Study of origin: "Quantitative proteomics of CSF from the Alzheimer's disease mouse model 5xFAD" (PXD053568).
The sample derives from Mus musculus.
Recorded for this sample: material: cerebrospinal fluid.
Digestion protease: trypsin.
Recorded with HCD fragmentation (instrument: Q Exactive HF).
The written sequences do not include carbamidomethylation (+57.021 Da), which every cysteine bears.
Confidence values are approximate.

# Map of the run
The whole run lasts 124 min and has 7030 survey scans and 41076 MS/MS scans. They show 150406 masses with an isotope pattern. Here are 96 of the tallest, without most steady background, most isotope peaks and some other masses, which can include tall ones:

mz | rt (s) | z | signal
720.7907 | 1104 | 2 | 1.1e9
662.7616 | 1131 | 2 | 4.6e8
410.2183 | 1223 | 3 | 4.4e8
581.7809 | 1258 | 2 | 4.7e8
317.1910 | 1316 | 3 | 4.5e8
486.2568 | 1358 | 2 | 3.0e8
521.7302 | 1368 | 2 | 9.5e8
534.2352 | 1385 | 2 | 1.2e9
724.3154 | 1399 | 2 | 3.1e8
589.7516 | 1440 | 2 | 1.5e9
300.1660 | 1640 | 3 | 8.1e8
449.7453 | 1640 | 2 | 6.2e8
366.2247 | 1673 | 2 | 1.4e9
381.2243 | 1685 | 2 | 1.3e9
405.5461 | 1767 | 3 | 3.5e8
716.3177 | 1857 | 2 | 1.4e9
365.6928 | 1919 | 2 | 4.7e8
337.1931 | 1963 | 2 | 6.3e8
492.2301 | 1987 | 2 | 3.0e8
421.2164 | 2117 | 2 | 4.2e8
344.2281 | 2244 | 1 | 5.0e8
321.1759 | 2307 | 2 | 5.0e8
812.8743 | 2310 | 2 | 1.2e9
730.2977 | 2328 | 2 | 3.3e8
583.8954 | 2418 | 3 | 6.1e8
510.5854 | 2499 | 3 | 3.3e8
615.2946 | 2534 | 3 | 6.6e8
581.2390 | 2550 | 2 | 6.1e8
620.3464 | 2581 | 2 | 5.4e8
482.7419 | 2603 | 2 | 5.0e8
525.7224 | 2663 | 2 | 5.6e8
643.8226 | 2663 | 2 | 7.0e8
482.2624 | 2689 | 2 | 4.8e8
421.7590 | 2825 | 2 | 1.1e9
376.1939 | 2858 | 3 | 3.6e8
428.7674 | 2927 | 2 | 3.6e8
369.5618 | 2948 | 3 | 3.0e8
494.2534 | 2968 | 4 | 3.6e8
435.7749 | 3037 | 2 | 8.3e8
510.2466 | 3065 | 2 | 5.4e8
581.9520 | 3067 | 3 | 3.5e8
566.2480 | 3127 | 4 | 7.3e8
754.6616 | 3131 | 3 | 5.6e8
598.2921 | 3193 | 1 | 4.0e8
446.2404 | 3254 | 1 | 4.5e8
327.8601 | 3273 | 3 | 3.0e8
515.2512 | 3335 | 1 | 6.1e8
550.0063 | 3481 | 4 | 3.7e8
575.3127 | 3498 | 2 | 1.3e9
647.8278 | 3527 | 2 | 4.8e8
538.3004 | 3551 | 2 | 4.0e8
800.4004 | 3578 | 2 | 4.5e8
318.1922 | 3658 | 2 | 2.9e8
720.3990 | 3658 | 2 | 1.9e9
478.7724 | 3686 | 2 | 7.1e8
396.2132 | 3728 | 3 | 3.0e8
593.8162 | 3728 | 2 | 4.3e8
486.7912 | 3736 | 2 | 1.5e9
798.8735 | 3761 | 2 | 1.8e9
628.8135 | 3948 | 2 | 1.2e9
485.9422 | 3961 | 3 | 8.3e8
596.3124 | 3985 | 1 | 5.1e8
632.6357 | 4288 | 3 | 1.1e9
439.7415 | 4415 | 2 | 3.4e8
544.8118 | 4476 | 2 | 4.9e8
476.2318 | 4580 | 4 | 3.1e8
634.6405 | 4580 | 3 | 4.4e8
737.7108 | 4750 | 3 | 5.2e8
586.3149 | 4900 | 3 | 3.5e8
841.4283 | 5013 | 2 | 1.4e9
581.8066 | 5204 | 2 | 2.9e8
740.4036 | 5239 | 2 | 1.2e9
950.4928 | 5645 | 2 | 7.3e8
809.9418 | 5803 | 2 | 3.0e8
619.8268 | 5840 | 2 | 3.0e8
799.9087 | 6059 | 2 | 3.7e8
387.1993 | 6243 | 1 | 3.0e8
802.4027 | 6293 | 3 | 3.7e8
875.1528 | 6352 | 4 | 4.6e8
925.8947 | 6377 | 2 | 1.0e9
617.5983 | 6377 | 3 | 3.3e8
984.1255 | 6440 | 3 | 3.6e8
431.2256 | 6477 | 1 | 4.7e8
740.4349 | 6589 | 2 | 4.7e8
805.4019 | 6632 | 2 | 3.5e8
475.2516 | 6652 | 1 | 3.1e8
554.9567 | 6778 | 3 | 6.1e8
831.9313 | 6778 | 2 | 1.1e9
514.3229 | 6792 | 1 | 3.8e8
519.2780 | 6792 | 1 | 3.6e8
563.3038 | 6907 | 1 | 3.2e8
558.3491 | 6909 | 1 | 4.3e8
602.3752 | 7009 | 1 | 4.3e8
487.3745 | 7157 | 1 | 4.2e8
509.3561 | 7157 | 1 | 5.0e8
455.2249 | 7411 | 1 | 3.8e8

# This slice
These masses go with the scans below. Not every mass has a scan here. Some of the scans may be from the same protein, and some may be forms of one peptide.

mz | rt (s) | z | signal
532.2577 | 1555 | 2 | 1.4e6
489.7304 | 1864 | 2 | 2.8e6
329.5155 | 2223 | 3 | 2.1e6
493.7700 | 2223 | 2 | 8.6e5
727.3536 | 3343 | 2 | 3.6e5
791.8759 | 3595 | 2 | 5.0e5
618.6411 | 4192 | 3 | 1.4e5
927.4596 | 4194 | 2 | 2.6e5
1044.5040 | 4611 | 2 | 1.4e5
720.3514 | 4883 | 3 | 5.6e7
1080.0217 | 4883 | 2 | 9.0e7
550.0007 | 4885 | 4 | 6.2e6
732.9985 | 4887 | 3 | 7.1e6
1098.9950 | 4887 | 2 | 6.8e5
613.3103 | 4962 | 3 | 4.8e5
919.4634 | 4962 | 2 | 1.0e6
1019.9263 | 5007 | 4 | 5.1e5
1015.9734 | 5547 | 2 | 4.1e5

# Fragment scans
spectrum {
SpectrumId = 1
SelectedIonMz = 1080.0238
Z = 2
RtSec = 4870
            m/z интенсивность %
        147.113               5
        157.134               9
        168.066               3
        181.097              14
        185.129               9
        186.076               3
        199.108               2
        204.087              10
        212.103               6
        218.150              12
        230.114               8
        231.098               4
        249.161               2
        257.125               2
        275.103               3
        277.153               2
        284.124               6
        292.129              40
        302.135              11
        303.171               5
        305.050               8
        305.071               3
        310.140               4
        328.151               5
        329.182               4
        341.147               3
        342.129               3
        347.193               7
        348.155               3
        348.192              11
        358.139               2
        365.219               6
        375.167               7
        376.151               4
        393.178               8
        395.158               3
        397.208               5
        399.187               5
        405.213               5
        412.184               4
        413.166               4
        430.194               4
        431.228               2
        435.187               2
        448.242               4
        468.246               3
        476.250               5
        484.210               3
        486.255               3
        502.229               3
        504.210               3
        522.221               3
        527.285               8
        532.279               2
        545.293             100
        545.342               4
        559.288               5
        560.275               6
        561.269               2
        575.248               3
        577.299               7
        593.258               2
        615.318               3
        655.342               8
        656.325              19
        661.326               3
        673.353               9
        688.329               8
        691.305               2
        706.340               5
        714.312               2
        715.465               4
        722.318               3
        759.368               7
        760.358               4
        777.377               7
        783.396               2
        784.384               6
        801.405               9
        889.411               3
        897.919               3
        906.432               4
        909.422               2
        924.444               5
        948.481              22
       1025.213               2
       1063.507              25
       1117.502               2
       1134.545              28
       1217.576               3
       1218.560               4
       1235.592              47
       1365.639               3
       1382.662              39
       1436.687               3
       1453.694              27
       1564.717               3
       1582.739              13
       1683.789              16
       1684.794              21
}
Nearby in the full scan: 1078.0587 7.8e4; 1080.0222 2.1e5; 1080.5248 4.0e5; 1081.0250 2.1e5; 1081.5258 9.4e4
Fragment matches: y1 147.113, a2 157.134, int(PT-H2O) 181.097, b2 185.129, int(PT) 199.108, int(QT-H2O) 212.103, y2 218.150, int(QT) 230.114, int(TE) 231.098, int(LY-CO) 249.161, int(QQ) 257.125, int(LY) 277.153, int(TEA-H2O) 284.124, int(YQ) 292.129, int(TEA) 302.135, int(PTE-H2O) 310.140, int(PTE) 328.151, y3-H2O 329.182, y3 347.193, int(EAF) 348.155, b3 348.192, int(YQT-H2O) 375.167, int(YQT) 393.178, int(PTEA) 399.187, int(LYQ) 405.213, int(QTEA) 430.194, int(FTAD) 435.187, y4 448.242, b4 476.250, int(YQTE) 522.221, y5-H2O 527.285, y5 545.293, b5-H2O 559.288, b5-NH3 560.275, b5 577.299, y6-H2O 655.342, y6-NH3 656.325, y6 673.353, b6-H2O 688.329, b6 706.340, b7-H2O 759.368, b7-NH3 760.358, b7 777.377, y7-H2O 783.396, y7-NH3 784.384, y7 801.405, y16-NH3 2+ 897.919, y16 2+ 906.432, b8 924.444, y8 948.481, y9 1063.507, y10 1134.545, y11-H2O 1217.576, y11-NH3 1218.560, y11 1235.592, y12-NH3 1365.639, y12 1382.662, y13 1453.694, y14-H2O 1564.717, y14 1582.739, y15 1683.789, y15 isotope 1684.794
First choice: ALYQTEAFTADFQQPTEAK (0.99)

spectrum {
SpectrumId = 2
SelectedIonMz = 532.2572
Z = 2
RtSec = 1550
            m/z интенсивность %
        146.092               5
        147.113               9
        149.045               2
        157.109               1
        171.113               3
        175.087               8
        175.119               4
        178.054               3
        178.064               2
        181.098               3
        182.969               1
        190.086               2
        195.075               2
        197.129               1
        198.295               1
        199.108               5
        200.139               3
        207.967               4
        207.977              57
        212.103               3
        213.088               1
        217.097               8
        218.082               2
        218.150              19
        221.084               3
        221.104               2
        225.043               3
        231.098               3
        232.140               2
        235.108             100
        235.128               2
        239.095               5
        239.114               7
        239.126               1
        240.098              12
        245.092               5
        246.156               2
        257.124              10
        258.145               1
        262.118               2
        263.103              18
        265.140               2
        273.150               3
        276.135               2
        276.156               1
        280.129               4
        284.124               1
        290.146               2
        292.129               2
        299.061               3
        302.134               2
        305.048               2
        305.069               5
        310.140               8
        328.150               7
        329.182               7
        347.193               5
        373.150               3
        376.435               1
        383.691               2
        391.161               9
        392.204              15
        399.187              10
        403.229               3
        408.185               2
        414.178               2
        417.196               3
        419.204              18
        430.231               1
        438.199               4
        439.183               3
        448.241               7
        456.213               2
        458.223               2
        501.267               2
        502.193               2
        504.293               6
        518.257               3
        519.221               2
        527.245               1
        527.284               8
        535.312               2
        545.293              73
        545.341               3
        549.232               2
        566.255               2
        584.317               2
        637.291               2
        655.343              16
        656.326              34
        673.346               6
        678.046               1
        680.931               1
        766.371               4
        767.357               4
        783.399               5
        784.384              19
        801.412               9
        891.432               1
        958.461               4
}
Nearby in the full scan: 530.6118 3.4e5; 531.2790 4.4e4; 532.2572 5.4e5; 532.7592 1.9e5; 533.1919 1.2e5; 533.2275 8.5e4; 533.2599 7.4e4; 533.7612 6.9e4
Relative to scan 1, this peptide measures about 1095.53 Da lighter. Shared peaks include scan 1's y1, y2, y3, y4, y5, y6 and y7.
Fragment matches: y1 147.113, int(PT-CO) 171.113, int(PT-H2O) 181.098, int(PT) 199.108, y2-H2O 200.139, int(TE-H2O) 213.088, y2 218.150, int(TE) 231.098, a2 235.108, b2-H2O 245.092, int(QQ) 257.124, b2 263.103, y5 2+ 273.150, int(FQ) 276.135, int(TEA-H2O) 284.124, int(TEA) 302.134, int(PTE-H2O) 310.140, int(PTE) 328.150, y3-H2O 329.182, y3 347.193, b3-H2O 373.150, b3 391.161, y7-H2O 2+ 392.204, int(PTEA) 399.187, y4-H2O 430.231, y4 448.241, b4-NH3 502.193, b4 519.221, y5-H2O 527.284, y5 545.293, y6-H2O 655.343, y6-NH3 656.326, y6 673.346, y7-H2O 783.399, y7-NH3 784.384, y7 801.412
First choice: DFQQPTEAK (0.99)

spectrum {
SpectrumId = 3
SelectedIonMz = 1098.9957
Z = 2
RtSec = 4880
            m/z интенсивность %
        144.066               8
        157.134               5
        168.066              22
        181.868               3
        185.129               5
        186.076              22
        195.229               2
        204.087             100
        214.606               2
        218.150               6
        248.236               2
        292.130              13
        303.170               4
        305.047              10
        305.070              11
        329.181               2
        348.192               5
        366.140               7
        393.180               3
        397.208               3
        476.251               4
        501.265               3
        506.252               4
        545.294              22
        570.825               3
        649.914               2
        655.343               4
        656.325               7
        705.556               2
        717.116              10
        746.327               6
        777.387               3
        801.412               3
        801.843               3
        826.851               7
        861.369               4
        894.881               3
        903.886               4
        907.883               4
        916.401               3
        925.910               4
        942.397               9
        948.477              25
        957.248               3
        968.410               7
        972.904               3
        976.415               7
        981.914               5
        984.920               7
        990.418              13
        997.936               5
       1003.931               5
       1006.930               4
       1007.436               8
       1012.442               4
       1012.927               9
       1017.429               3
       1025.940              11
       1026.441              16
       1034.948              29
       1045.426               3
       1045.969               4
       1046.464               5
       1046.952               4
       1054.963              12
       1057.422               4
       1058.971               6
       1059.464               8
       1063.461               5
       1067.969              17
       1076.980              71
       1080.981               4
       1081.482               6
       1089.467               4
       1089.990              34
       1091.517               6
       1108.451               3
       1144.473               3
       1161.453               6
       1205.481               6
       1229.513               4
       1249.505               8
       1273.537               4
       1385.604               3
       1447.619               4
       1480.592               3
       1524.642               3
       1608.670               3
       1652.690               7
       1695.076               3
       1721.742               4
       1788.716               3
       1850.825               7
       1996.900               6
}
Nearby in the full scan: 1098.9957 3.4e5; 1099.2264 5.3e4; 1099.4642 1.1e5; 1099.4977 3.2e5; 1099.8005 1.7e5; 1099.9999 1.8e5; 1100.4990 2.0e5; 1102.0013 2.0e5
Compared with scan 1, the neutral mass is about 37.94 Da heavier. The peaks in common include that scan's b2, b3, b4, b7, y2, y5, y7 and y8. Moved by the same mass: scan 1's y11 to 1273.537, y15 to 1721.742.
Fragment matches: a2 157.134, b2 185.129, y2 218.150, y3-H2O 329.181, b3 348.192, int(YQT) 393.180, b4 476.251, y5 545.294, y6-H2O 655.343, y6-NH3 656.325, y13 2+ 746.327, b7 777.387, y7 801.412, y14-H2O 2+ 801.843, y15 2+ 861.369, y16-H2O 2+ 916.401, y8 948.477, y17-H2O 2+ 997.936, y17 2+ 1006.930, y17 2+ isotope 1007.436, y18-NH3 2+ 1054.963, y18 2+ 1063.461, p-H2O 2+ 1089.990, b11 1249.505, y11 1273.537, b13 1524.642, b14 1652.690, y15 1721.742
First choice: ALYQTEAFTADFQQPTEAK with a calcium ion in place of two protons (+37.947 Da) (unlocalised) (0.90)

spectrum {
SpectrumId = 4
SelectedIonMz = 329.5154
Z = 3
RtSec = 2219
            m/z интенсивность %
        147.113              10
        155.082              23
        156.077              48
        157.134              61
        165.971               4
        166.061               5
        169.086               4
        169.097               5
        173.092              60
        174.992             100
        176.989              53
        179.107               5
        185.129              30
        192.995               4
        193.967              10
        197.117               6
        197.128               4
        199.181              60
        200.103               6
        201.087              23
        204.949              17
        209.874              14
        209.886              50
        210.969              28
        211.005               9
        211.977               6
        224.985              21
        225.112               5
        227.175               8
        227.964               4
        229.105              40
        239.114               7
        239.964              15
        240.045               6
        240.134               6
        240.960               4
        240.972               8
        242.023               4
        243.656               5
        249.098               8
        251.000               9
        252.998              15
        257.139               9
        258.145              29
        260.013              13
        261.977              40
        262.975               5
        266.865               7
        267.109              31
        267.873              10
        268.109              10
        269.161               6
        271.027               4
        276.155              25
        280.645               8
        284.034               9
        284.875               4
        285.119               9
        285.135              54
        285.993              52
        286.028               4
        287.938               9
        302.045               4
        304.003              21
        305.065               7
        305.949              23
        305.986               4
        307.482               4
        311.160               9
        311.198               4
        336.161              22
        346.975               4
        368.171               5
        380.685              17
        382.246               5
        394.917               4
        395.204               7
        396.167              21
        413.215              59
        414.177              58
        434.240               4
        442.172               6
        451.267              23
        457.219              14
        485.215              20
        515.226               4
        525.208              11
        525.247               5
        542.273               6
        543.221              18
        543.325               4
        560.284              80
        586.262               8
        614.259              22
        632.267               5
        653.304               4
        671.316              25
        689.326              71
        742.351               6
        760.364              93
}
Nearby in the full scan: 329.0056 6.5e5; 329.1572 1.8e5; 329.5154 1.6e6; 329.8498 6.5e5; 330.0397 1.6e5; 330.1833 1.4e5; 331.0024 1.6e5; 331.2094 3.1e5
Fragment matches: y1 147.113, a2 199.181, b2 227.175, y2-H2O 258.145, y2 276.155, y4 2+ 280.645, y5-H2O 2+ 336.161, y6 2+ 380.685, y3-H2O 395.204, int(EFH-H2O) 396.167, y3 413.215, int(EFH) 414.177, int(AEFH) 485.215, y4-H2O 542.273, int(EFHE) 543.221, y4 560.284, y5-H2O 671.316, y5 689.326, y6-H2O 742.351, y6 760.364
First choice: ILAEFHEK (0.99)

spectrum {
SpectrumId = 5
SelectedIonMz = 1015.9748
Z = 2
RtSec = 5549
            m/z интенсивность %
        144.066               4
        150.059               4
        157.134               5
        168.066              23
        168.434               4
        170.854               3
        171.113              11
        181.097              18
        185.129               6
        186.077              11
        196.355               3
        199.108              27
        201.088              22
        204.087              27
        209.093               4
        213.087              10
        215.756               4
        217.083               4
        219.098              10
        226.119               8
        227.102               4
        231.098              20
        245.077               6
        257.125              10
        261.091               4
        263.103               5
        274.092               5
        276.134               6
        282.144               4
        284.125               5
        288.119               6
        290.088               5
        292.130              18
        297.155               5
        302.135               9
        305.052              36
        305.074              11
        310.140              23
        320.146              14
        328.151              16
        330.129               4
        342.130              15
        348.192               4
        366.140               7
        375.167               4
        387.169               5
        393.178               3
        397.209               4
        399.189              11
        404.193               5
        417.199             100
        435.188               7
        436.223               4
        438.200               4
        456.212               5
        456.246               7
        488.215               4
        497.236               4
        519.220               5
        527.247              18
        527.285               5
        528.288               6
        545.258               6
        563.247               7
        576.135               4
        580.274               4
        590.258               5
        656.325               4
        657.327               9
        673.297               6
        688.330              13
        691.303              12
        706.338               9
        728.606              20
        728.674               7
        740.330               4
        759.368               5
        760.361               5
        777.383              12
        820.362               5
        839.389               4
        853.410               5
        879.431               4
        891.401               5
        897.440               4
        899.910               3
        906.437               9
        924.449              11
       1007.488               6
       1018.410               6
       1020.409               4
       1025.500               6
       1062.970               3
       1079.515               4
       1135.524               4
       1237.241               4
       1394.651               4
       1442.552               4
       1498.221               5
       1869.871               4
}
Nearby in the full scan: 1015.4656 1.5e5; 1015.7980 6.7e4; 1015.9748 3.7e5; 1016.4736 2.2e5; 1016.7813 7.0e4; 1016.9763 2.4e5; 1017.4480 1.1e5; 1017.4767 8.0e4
Against scan 1, the neutral mass is about 128.10 Da lighter. Recurring here: scan 1's b2, b3, b6, b7 and b8. Shifted by that mass: that scan's y3 to 219.098 (y2 here), y4 to 320.146 (y3 here), y5 to 417.199 (y4 here), y6 to 545.258 (y5 here).
Fragment matches: a2 157.134, b2 185.129, y2-H2O 201.088, y2 219.098, int(TAD) 288.119, y3-H2O 302.135, int(PTE-H2O) 310.140, y3 320.146, int(PTE) 328.151, b3 348.192, int(YQT-H2O) 375.167, int(YQT) 393.178, y4-H2O 399.189, int(FQQ) 404.193, y4 417.199, int(FTAD) 435.188, int(QPTE) 456.212, int(DFQQ) 519.220, y5-H2O 527.247, y5 545.258, b6-H2O 688.330, b6 706.338, b7-H2O 759.368, b7 777.383, b8-H2O 906.437, b8 924.449, b9-H2O 1007.488, b9 1025.500, b10-NH3 1079.515
First choice: ALYQTEAFTADFQQPTEA (0.99)

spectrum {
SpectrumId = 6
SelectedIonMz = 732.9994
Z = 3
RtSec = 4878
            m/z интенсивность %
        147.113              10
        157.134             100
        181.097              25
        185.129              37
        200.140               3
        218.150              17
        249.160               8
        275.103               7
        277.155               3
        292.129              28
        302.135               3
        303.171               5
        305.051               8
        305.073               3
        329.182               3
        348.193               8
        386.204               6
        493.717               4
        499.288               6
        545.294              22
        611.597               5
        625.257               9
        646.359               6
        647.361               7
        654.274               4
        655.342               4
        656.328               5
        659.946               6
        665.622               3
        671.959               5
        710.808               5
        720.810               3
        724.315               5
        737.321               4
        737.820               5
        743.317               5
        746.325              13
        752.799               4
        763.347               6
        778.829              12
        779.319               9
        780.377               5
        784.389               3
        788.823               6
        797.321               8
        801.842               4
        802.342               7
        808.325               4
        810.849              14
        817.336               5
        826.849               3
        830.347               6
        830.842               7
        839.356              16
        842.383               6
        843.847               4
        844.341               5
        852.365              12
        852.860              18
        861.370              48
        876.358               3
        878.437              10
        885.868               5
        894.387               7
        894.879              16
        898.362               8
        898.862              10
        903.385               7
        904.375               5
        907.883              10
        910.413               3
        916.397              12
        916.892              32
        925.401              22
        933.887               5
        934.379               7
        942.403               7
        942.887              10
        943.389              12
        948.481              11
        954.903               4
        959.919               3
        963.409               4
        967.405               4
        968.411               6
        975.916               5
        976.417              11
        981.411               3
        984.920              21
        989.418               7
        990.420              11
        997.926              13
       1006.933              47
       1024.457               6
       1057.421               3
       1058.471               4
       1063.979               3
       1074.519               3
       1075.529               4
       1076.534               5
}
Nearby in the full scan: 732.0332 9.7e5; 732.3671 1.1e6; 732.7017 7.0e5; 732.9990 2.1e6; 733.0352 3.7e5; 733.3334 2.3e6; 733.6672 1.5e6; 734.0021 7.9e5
Same neutral mass as scan 3, in a different charge state and at about the same time. Shared peaks include that scan's b2, b3, y2, y5, y8, y13 2+, y15 2+ and y17 2+.
Fragment matches: y1 147.113, a2 157.134, b2 185.129, y2-H2O 200.140, y2 218.150, int(LY-CO) 249.160, int(LY) 277.155, int(YQ) 292.129, int(TEA) 302.135, y3-H2O 329.182, b3 348.193, y5 545.294, y6-H2O 655.342, y6-NH3 656.328, y12 2+ 710.808, y13-H2O 2+ 737.321, y13-NH3 2+ 737.820, y13 2+ 746.325, y7-NH3 784.389, y14-H2O 2+ 801.842, y14-NH3 2+ 802.342, y14 2+ 810.849, y15-H2O 2+ 852.365, y15-NH3 2+ 852.860, y15 2+ 861.370, y16-H2O 2+ 916.397, y16-NH3 2+ 916.892, y16 2+ 925.401, y8 948.481, y17-H2O 2+ 997.926, y17 2+ 1006.933
First choice: ALYQTEAFTADFQQPTEAK plus a calcium ion in place of two protons (+37.947 Da), site not determined (0.90)

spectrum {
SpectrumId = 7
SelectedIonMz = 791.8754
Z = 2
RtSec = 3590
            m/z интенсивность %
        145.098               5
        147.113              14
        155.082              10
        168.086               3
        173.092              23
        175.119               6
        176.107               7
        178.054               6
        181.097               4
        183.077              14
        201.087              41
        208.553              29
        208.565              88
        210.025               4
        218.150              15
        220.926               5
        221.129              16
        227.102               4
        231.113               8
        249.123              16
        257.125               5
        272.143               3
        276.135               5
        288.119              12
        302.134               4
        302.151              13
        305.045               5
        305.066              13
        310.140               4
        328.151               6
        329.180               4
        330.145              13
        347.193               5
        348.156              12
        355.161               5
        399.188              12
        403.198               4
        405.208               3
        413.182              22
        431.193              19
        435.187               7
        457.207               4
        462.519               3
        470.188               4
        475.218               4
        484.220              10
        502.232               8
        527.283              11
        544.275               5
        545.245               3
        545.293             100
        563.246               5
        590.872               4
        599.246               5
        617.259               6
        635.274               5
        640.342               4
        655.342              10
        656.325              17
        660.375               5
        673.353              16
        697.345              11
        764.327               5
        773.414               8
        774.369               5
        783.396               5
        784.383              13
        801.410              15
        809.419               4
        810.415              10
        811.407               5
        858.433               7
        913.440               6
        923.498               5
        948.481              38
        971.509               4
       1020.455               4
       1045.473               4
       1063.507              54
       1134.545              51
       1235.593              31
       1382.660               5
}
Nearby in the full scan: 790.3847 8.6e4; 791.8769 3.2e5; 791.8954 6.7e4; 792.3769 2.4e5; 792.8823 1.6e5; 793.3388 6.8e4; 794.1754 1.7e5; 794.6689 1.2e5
Compared with scan 2, the neutral mass is about 519.24 Da heavier. The peaks in common include that scan's y1, y2, y3, y5, y6 and y7.
Fragment matches: y1 147.113, a2 173.092, b2-H2O 183.077, b2 201.087, y2 218.150, int(FT-CO) 221.129, int(FT-H2O) 231.113, int(FT) 249.123, int(QQ) 257.125, int(FQ) 276.135, int(TAD) 288.119, int(TEA) 302.134, int(PTE-H2O) 310.140, int(PTE) 328.151, y3-H2O 329.180, b3-H2O 330.145, y3 347.193, b3 348.156, int(PTEA) 399.188, b4-H2O 431.193, int(FTAD) 435.187, b5-H2O 502.232, y5-H2O 527.283, y5 545.293, b6-H2O 617.259, b6 635.274, y6-H2O 655.342, y6-NH3 656.325, y6 673.353, b7-H2O 764.327, y7-H2O 783.396, y7-NH3 784.383, y7 801.410, y8 948.481, y9 1063.507, y10 1134.545, y11 1235.593, y12 1382.660
First choice: EAFTADFQQPTEAK (0.99)

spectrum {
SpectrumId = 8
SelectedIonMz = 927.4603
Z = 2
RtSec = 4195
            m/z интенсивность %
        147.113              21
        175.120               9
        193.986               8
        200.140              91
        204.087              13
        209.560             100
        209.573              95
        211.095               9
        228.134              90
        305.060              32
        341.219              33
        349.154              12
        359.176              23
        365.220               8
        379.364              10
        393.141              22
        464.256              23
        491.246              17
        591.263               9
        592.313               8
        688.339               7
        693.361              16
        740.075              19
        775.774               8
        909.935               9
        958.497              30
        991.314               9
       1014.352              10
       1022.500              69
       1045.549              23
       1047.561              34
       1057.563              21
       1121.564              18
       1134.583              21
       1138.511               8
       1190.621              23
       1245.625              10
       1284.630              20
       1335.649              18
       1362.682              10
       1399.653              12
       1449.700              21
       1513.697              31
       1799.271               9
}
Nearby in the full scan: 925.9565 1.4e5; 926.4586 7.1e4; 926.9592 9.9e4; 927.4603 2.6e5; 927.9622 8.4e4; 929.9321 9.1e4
Fragment matches: y1 147.113, a2 200.140, b2 228.134, b3 341.219, int(NDY) 393.141, y4 464.256, y5 592.313, y6 693.361, y9-CH4SO 958.497, y9 1022.500, y10-CH4SO 1057.563, y10 1121.564, y11 1284.630, y12-CH4SO 1335.649, y12 1399.653, y13-CH4SO 1449.700, y13 1513.697
First choice: NLINDYVSNQTQGM(+15.99)IK (0.99)

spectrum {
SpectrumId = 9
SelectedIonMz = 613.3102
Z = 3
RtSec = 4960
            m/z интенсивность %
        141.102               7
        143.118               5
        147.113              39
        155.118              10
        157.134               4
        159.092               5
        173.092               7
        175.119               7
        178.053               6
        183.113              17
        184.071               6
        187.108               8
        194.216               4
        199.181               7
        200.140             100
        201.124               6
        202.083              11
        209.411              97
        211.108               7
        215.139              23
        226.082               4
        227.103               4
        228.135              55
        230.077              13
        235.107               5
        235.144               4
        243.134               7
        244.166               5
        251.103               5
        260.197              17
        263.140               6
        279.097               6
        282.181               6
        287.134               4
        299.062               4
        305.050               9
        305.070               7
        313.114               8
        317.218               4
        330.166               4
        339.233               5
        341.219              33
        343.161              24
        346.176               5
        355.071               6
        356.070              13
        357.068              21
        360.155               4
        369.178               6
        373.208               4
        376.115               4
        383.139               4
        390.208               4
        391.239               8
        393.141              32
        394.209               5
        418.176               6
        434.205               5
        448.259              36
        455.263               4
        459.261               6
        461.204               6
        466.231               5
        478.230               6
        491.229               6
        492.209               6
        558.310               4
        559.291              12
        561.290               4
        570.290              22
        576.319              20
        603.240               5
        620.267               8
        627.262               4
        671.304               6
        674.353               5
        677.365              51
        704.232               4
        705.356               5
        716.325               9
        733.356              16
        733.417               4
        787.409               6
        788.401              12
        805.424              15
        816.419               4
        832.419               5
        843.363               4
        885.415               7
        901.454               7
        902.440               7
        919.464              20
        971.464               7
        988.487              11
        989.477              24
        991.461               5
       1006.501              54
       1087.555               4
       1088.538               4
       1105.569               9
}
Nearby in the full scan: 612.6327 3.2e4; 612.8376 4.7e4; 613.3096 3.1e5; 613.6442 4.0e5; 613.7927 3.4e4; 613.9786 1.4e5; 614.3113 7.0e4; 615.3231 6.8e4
Compared with scan 8, this peptide measures about 16.00 Da lighter. Shared peaks include that scan's b2, b3 and y1. Shifted by that mass: scan 8's y4 to 448.259, y5 to 576.319, y6 to 677.365, y9 to 1006.501, y10 to 1105.569.
Fragment matches: y1 147.113, int(SN-H2O) 184.071, int(VS) 187.108, a2 200.140, int(SN) 202.083, b2-NH3 211.108, b2 228.135, int(ND) 230.077, int(YV-CO) 235.144, int(DY-CO) 251.103, y2 260.197, int(YV) 263.140, int(DY) 279.097, int(TQG) 287.134, b3 341.219, int(IND) 343.161, y3 391.239, int(NDY) 393.141, y7-H2O 2+ 394.209, int(TQGM) 418.176, y4 448.259, b4 455.263, int(NDYV) 492.209, y5-NH3 559.291, b5 570.290, y5 576.319, y6 677.365, a6 705.356, b6-NH3 716.325, b6 733.356, y7-H2O 787.409, y7-NH3 788.401, y7 805.424, b7 832.419, p 2+ 919.464, y9-H2O 988.487, y9-NH3 989.477, y9 1006.501, y10-H2O 1087.555, y10-NH3 1088.538, y10 1105.569
First choice: NLINDYVSNQTQGMIK (0.99)

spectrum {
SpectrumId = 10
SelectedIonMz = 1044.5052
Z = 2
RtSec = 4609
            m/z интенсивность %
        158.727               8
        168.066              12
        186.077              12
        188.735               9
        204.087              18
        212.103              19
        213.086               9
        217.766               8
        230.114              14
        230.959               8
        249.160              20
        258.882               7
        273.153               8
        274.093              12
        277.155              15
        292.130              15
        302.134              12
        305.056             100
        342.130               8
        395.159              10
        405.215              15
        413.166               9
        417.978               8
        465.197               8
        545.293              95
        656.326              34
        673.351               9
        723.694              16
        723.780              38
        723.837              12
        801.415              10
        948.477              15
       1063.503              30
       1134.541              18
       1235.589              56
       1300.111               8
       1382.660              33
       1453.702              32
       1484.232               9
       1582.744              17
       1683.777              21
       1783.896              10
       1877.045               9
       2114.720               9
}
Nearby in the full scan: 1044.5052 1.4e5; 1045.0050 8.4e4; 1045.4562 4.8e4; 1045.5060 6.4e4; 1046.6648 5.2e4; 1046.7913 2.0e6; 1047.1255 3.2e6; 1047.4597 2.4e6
Relative to scan 1, the neutral mass is about 71.04 Da lighter. Shared peaks include that scan's y8, y9, y10, y11, y12, y13, y14 and y15. Shifted by that mass: scan 1's b3 to 277.155 (b2 here), b4 to 405.215 (b3 here).
Fragment matches: int(QT-H2O) 212.103, int(QT) 230.114, a2 249.160, b2 277.155, int(YQ) 292.130, int(TEA) 302.134, b3 405.215, y5 545.293, y6-NH3 656.326, y6 673.351, y7 801.415, y8 948.477, y9 1063.503, y10 1134.541, y11 1235.589, y12 1382.660, y13 1453.702, y14 1582.744, y15 1683.777
First choice: LYQTEAFTADFQQPTEAK (0.99)

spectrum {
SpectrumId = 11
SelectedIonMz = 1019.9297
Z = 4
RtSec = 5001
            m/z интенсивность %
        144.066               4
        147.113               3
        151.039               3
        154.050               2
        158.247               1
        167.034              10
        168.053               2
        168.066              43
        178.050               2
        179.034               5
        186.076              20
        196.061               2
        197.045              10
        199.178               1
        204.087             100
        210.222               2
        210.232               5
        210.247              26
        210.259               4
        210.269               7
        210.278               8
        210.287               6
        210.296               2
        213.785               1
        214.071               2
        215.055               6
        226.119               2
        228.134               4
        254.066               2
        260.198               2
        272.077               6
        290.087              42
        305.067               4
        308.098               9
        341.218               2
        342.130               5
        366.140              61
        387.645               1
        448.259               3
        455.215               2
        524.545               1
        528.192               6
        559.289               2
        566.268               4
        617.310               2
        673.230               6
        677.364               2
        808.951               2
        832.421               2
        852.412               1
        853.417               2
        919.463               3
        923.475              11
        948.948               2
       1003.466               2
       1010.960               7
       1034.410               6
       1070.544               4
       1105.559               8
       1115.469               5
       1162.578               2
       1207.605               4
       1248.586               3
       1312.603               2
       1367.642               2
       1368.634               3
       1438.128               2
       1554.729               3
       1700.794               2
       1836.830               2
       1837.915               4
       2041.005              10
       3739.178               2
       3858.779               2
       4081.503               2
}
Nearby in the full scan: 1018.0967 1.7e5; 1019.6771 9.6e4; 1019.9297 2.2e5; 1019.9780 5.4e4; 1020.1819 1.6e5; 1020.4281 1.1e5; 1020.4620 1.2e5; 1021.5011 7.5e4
Fragment matches: HexNAc fragment oxonium 144.066, y1 147.113, HexNAc-2H2O oxonium 168.066, HexNAc-H2O oxonium 186.076, HexNAc oxonium 204.087, b2 228.134, y2 260.198, NeuGc-H2O oxonium 290.087, NeuGc oxonium 308.098, b3 341.218, HexHexNAc oxonium 366.140, y4 448.259, Hex2HexNAc oxonium 528.192, y5-NH3 559.289, y6 677.364, b7 832.421, b8 919.463, y10 1105.559, Y0 1837.915, Y1 2041.005
First choice: NLINDYVSN(+2236.76)QTQGMIK isolated at M+2 (0.90)

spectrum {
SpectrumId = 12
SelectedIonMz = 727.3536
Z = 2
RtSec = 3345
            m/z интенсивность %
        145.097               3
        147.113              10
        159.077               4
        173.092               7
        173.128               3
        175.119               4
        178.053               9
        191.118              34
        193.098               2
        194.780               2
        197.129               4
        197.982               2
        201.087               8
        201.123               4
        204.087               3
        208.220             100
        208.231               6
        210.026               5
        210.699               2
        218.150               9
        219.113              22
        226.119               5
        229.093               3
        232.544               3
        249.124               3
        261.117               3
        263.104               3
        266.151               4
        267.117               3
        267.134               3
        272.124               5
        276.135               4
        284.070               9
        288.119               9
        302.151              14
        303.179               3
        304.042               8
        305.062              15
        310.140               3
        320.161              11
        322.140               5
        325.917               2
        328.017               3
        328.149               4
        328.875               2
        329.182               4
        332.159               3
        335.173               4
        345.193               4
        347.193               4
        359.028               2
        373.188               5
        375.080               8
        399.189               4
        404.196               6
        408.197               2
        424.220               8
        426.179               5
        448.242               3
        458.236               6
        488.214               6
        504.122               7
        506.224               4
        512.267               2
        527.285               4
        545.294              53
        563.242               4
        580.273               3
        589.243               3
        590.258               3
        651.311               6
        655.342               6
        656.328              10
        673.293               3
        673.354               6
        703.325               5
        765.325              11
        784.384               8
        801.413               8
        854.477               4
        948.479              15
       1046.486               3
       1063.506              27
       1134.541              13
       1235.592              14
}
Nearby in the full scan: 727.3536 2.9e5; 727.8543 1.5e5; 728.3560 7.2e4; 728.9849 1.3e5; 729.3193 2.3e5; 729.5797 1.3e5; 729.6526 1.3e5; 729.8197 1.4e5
Against scan 7, the neutral mass is about 129.04 Da lighter. Shared peaks include scan 7's y3, y5, y6, y7, y8, y9, y10 and y11. Moved by the same mass: scan 7's b3 to 219.113 (b2 here), b6 to 506.224 (b5 here).
Fragment matches: int(TA-CO) 145.097, y1 147.113, int(TA) 173.092, a2 191.118, int(EA) 201.087, y2-NH3 201.123, y2 218.150, b2 219.113, int(QP) 226.119, int(FT) 249.124, int(DF) 263.104, int(FQ) 276.135, int(TAD) 288.119, b3-H2O 302.151, int(PTE-H2O) 310.140, b3 320.161, int(PTE) 328.149, y3-H2O 329.182, y3 347.193, b4-H2O 373.188, int(PTEA) 399.189, int(FQQ) 404.196, y4 448.242, b5-H2O 488.214, b5 506.224, y5-H2O 527.285, y5 545.294, y6-H2O 655.342, y6-NH3 656.328, y6 673.354, y7-NH3 784.384, y7 801.413, y8 948.479, y9-NH3 1046.486, y9 1063.506, y10 1134.541, y11 1235.592
First choice: AFTADFQQPTEAK (0.99)

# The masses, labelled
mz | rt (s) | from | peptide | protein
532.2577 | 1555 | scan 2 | DFQQPTEAK | Serpina3k
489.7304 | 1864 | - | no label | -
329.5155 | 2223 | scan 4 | ILAEFHEK | Serpina3k (or a close relative)
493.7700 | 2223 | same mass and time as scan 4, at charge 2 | ILAEFHEK | Serpina3k (or a close relative)
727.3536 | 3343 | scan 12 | AFTADFQQPTEAK | Serpina3k
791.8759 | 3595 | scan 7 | EAFTADFQQPTEAK | Serpina3k
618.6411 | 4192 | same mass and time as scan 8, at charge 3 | NLINDYVSNQTQGM(+15.99)IK | Serpina3k
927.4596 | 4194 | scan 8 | NLINDYVSNQTQGM(+15.99)IK | Serpina3k
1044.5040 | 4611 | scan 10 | LYQTEAFTADFQQPTEAK | Serpina3k
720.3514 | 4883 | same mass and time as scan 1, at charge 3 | ALYQTEAFTADFQQPTEAK | Serpina3k
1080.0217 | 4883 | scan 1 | ALYQTEAFTADFQQPTEAK | Serpina3k
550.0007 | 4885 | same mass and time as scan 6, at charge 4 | ALYQTEAFTADFQQPTEAK with a calcium ion in place of two protons (+37.947 Da) (unlocalised) | Serpina3k
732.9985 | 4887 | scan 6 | ALYQTEAFTADFQQPTEAK with a calcium ion in place of two protons (+37.947 Da); the site is not settled | Serpina3k
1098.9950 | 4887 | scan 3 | ALYQTEAFTADFQQPTEAK, carrying a calcium ion in place of two protons (+37.947 Da) at an undetermined site | Serpina3k
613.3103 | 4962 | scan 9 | NLINDYVSNQTQGMIK | Serpina3k
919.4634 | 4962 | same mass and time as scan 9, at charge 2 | NLINDYVSNQTQGMIK | Serpina3k
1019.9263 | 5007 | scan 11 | NLINDYVSN(+2236.76)QTQGMIK isolated at M+2 | Serpina3k
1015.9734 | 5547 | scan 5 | ALYQTEAFTADFQQPTEA | Serpina3k (or a close relative)

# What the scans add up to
- Scans 1, 2, 3, 4, 5, 6, 7, 8, 9, 10, 11 and 12: 8 peptides of Serine protease inhibitor A3K (Serpina3k, P07759). These scans cover residues 148-155 and 158-192 of its 418 residues. 2 of the peptides could also come from a close relative.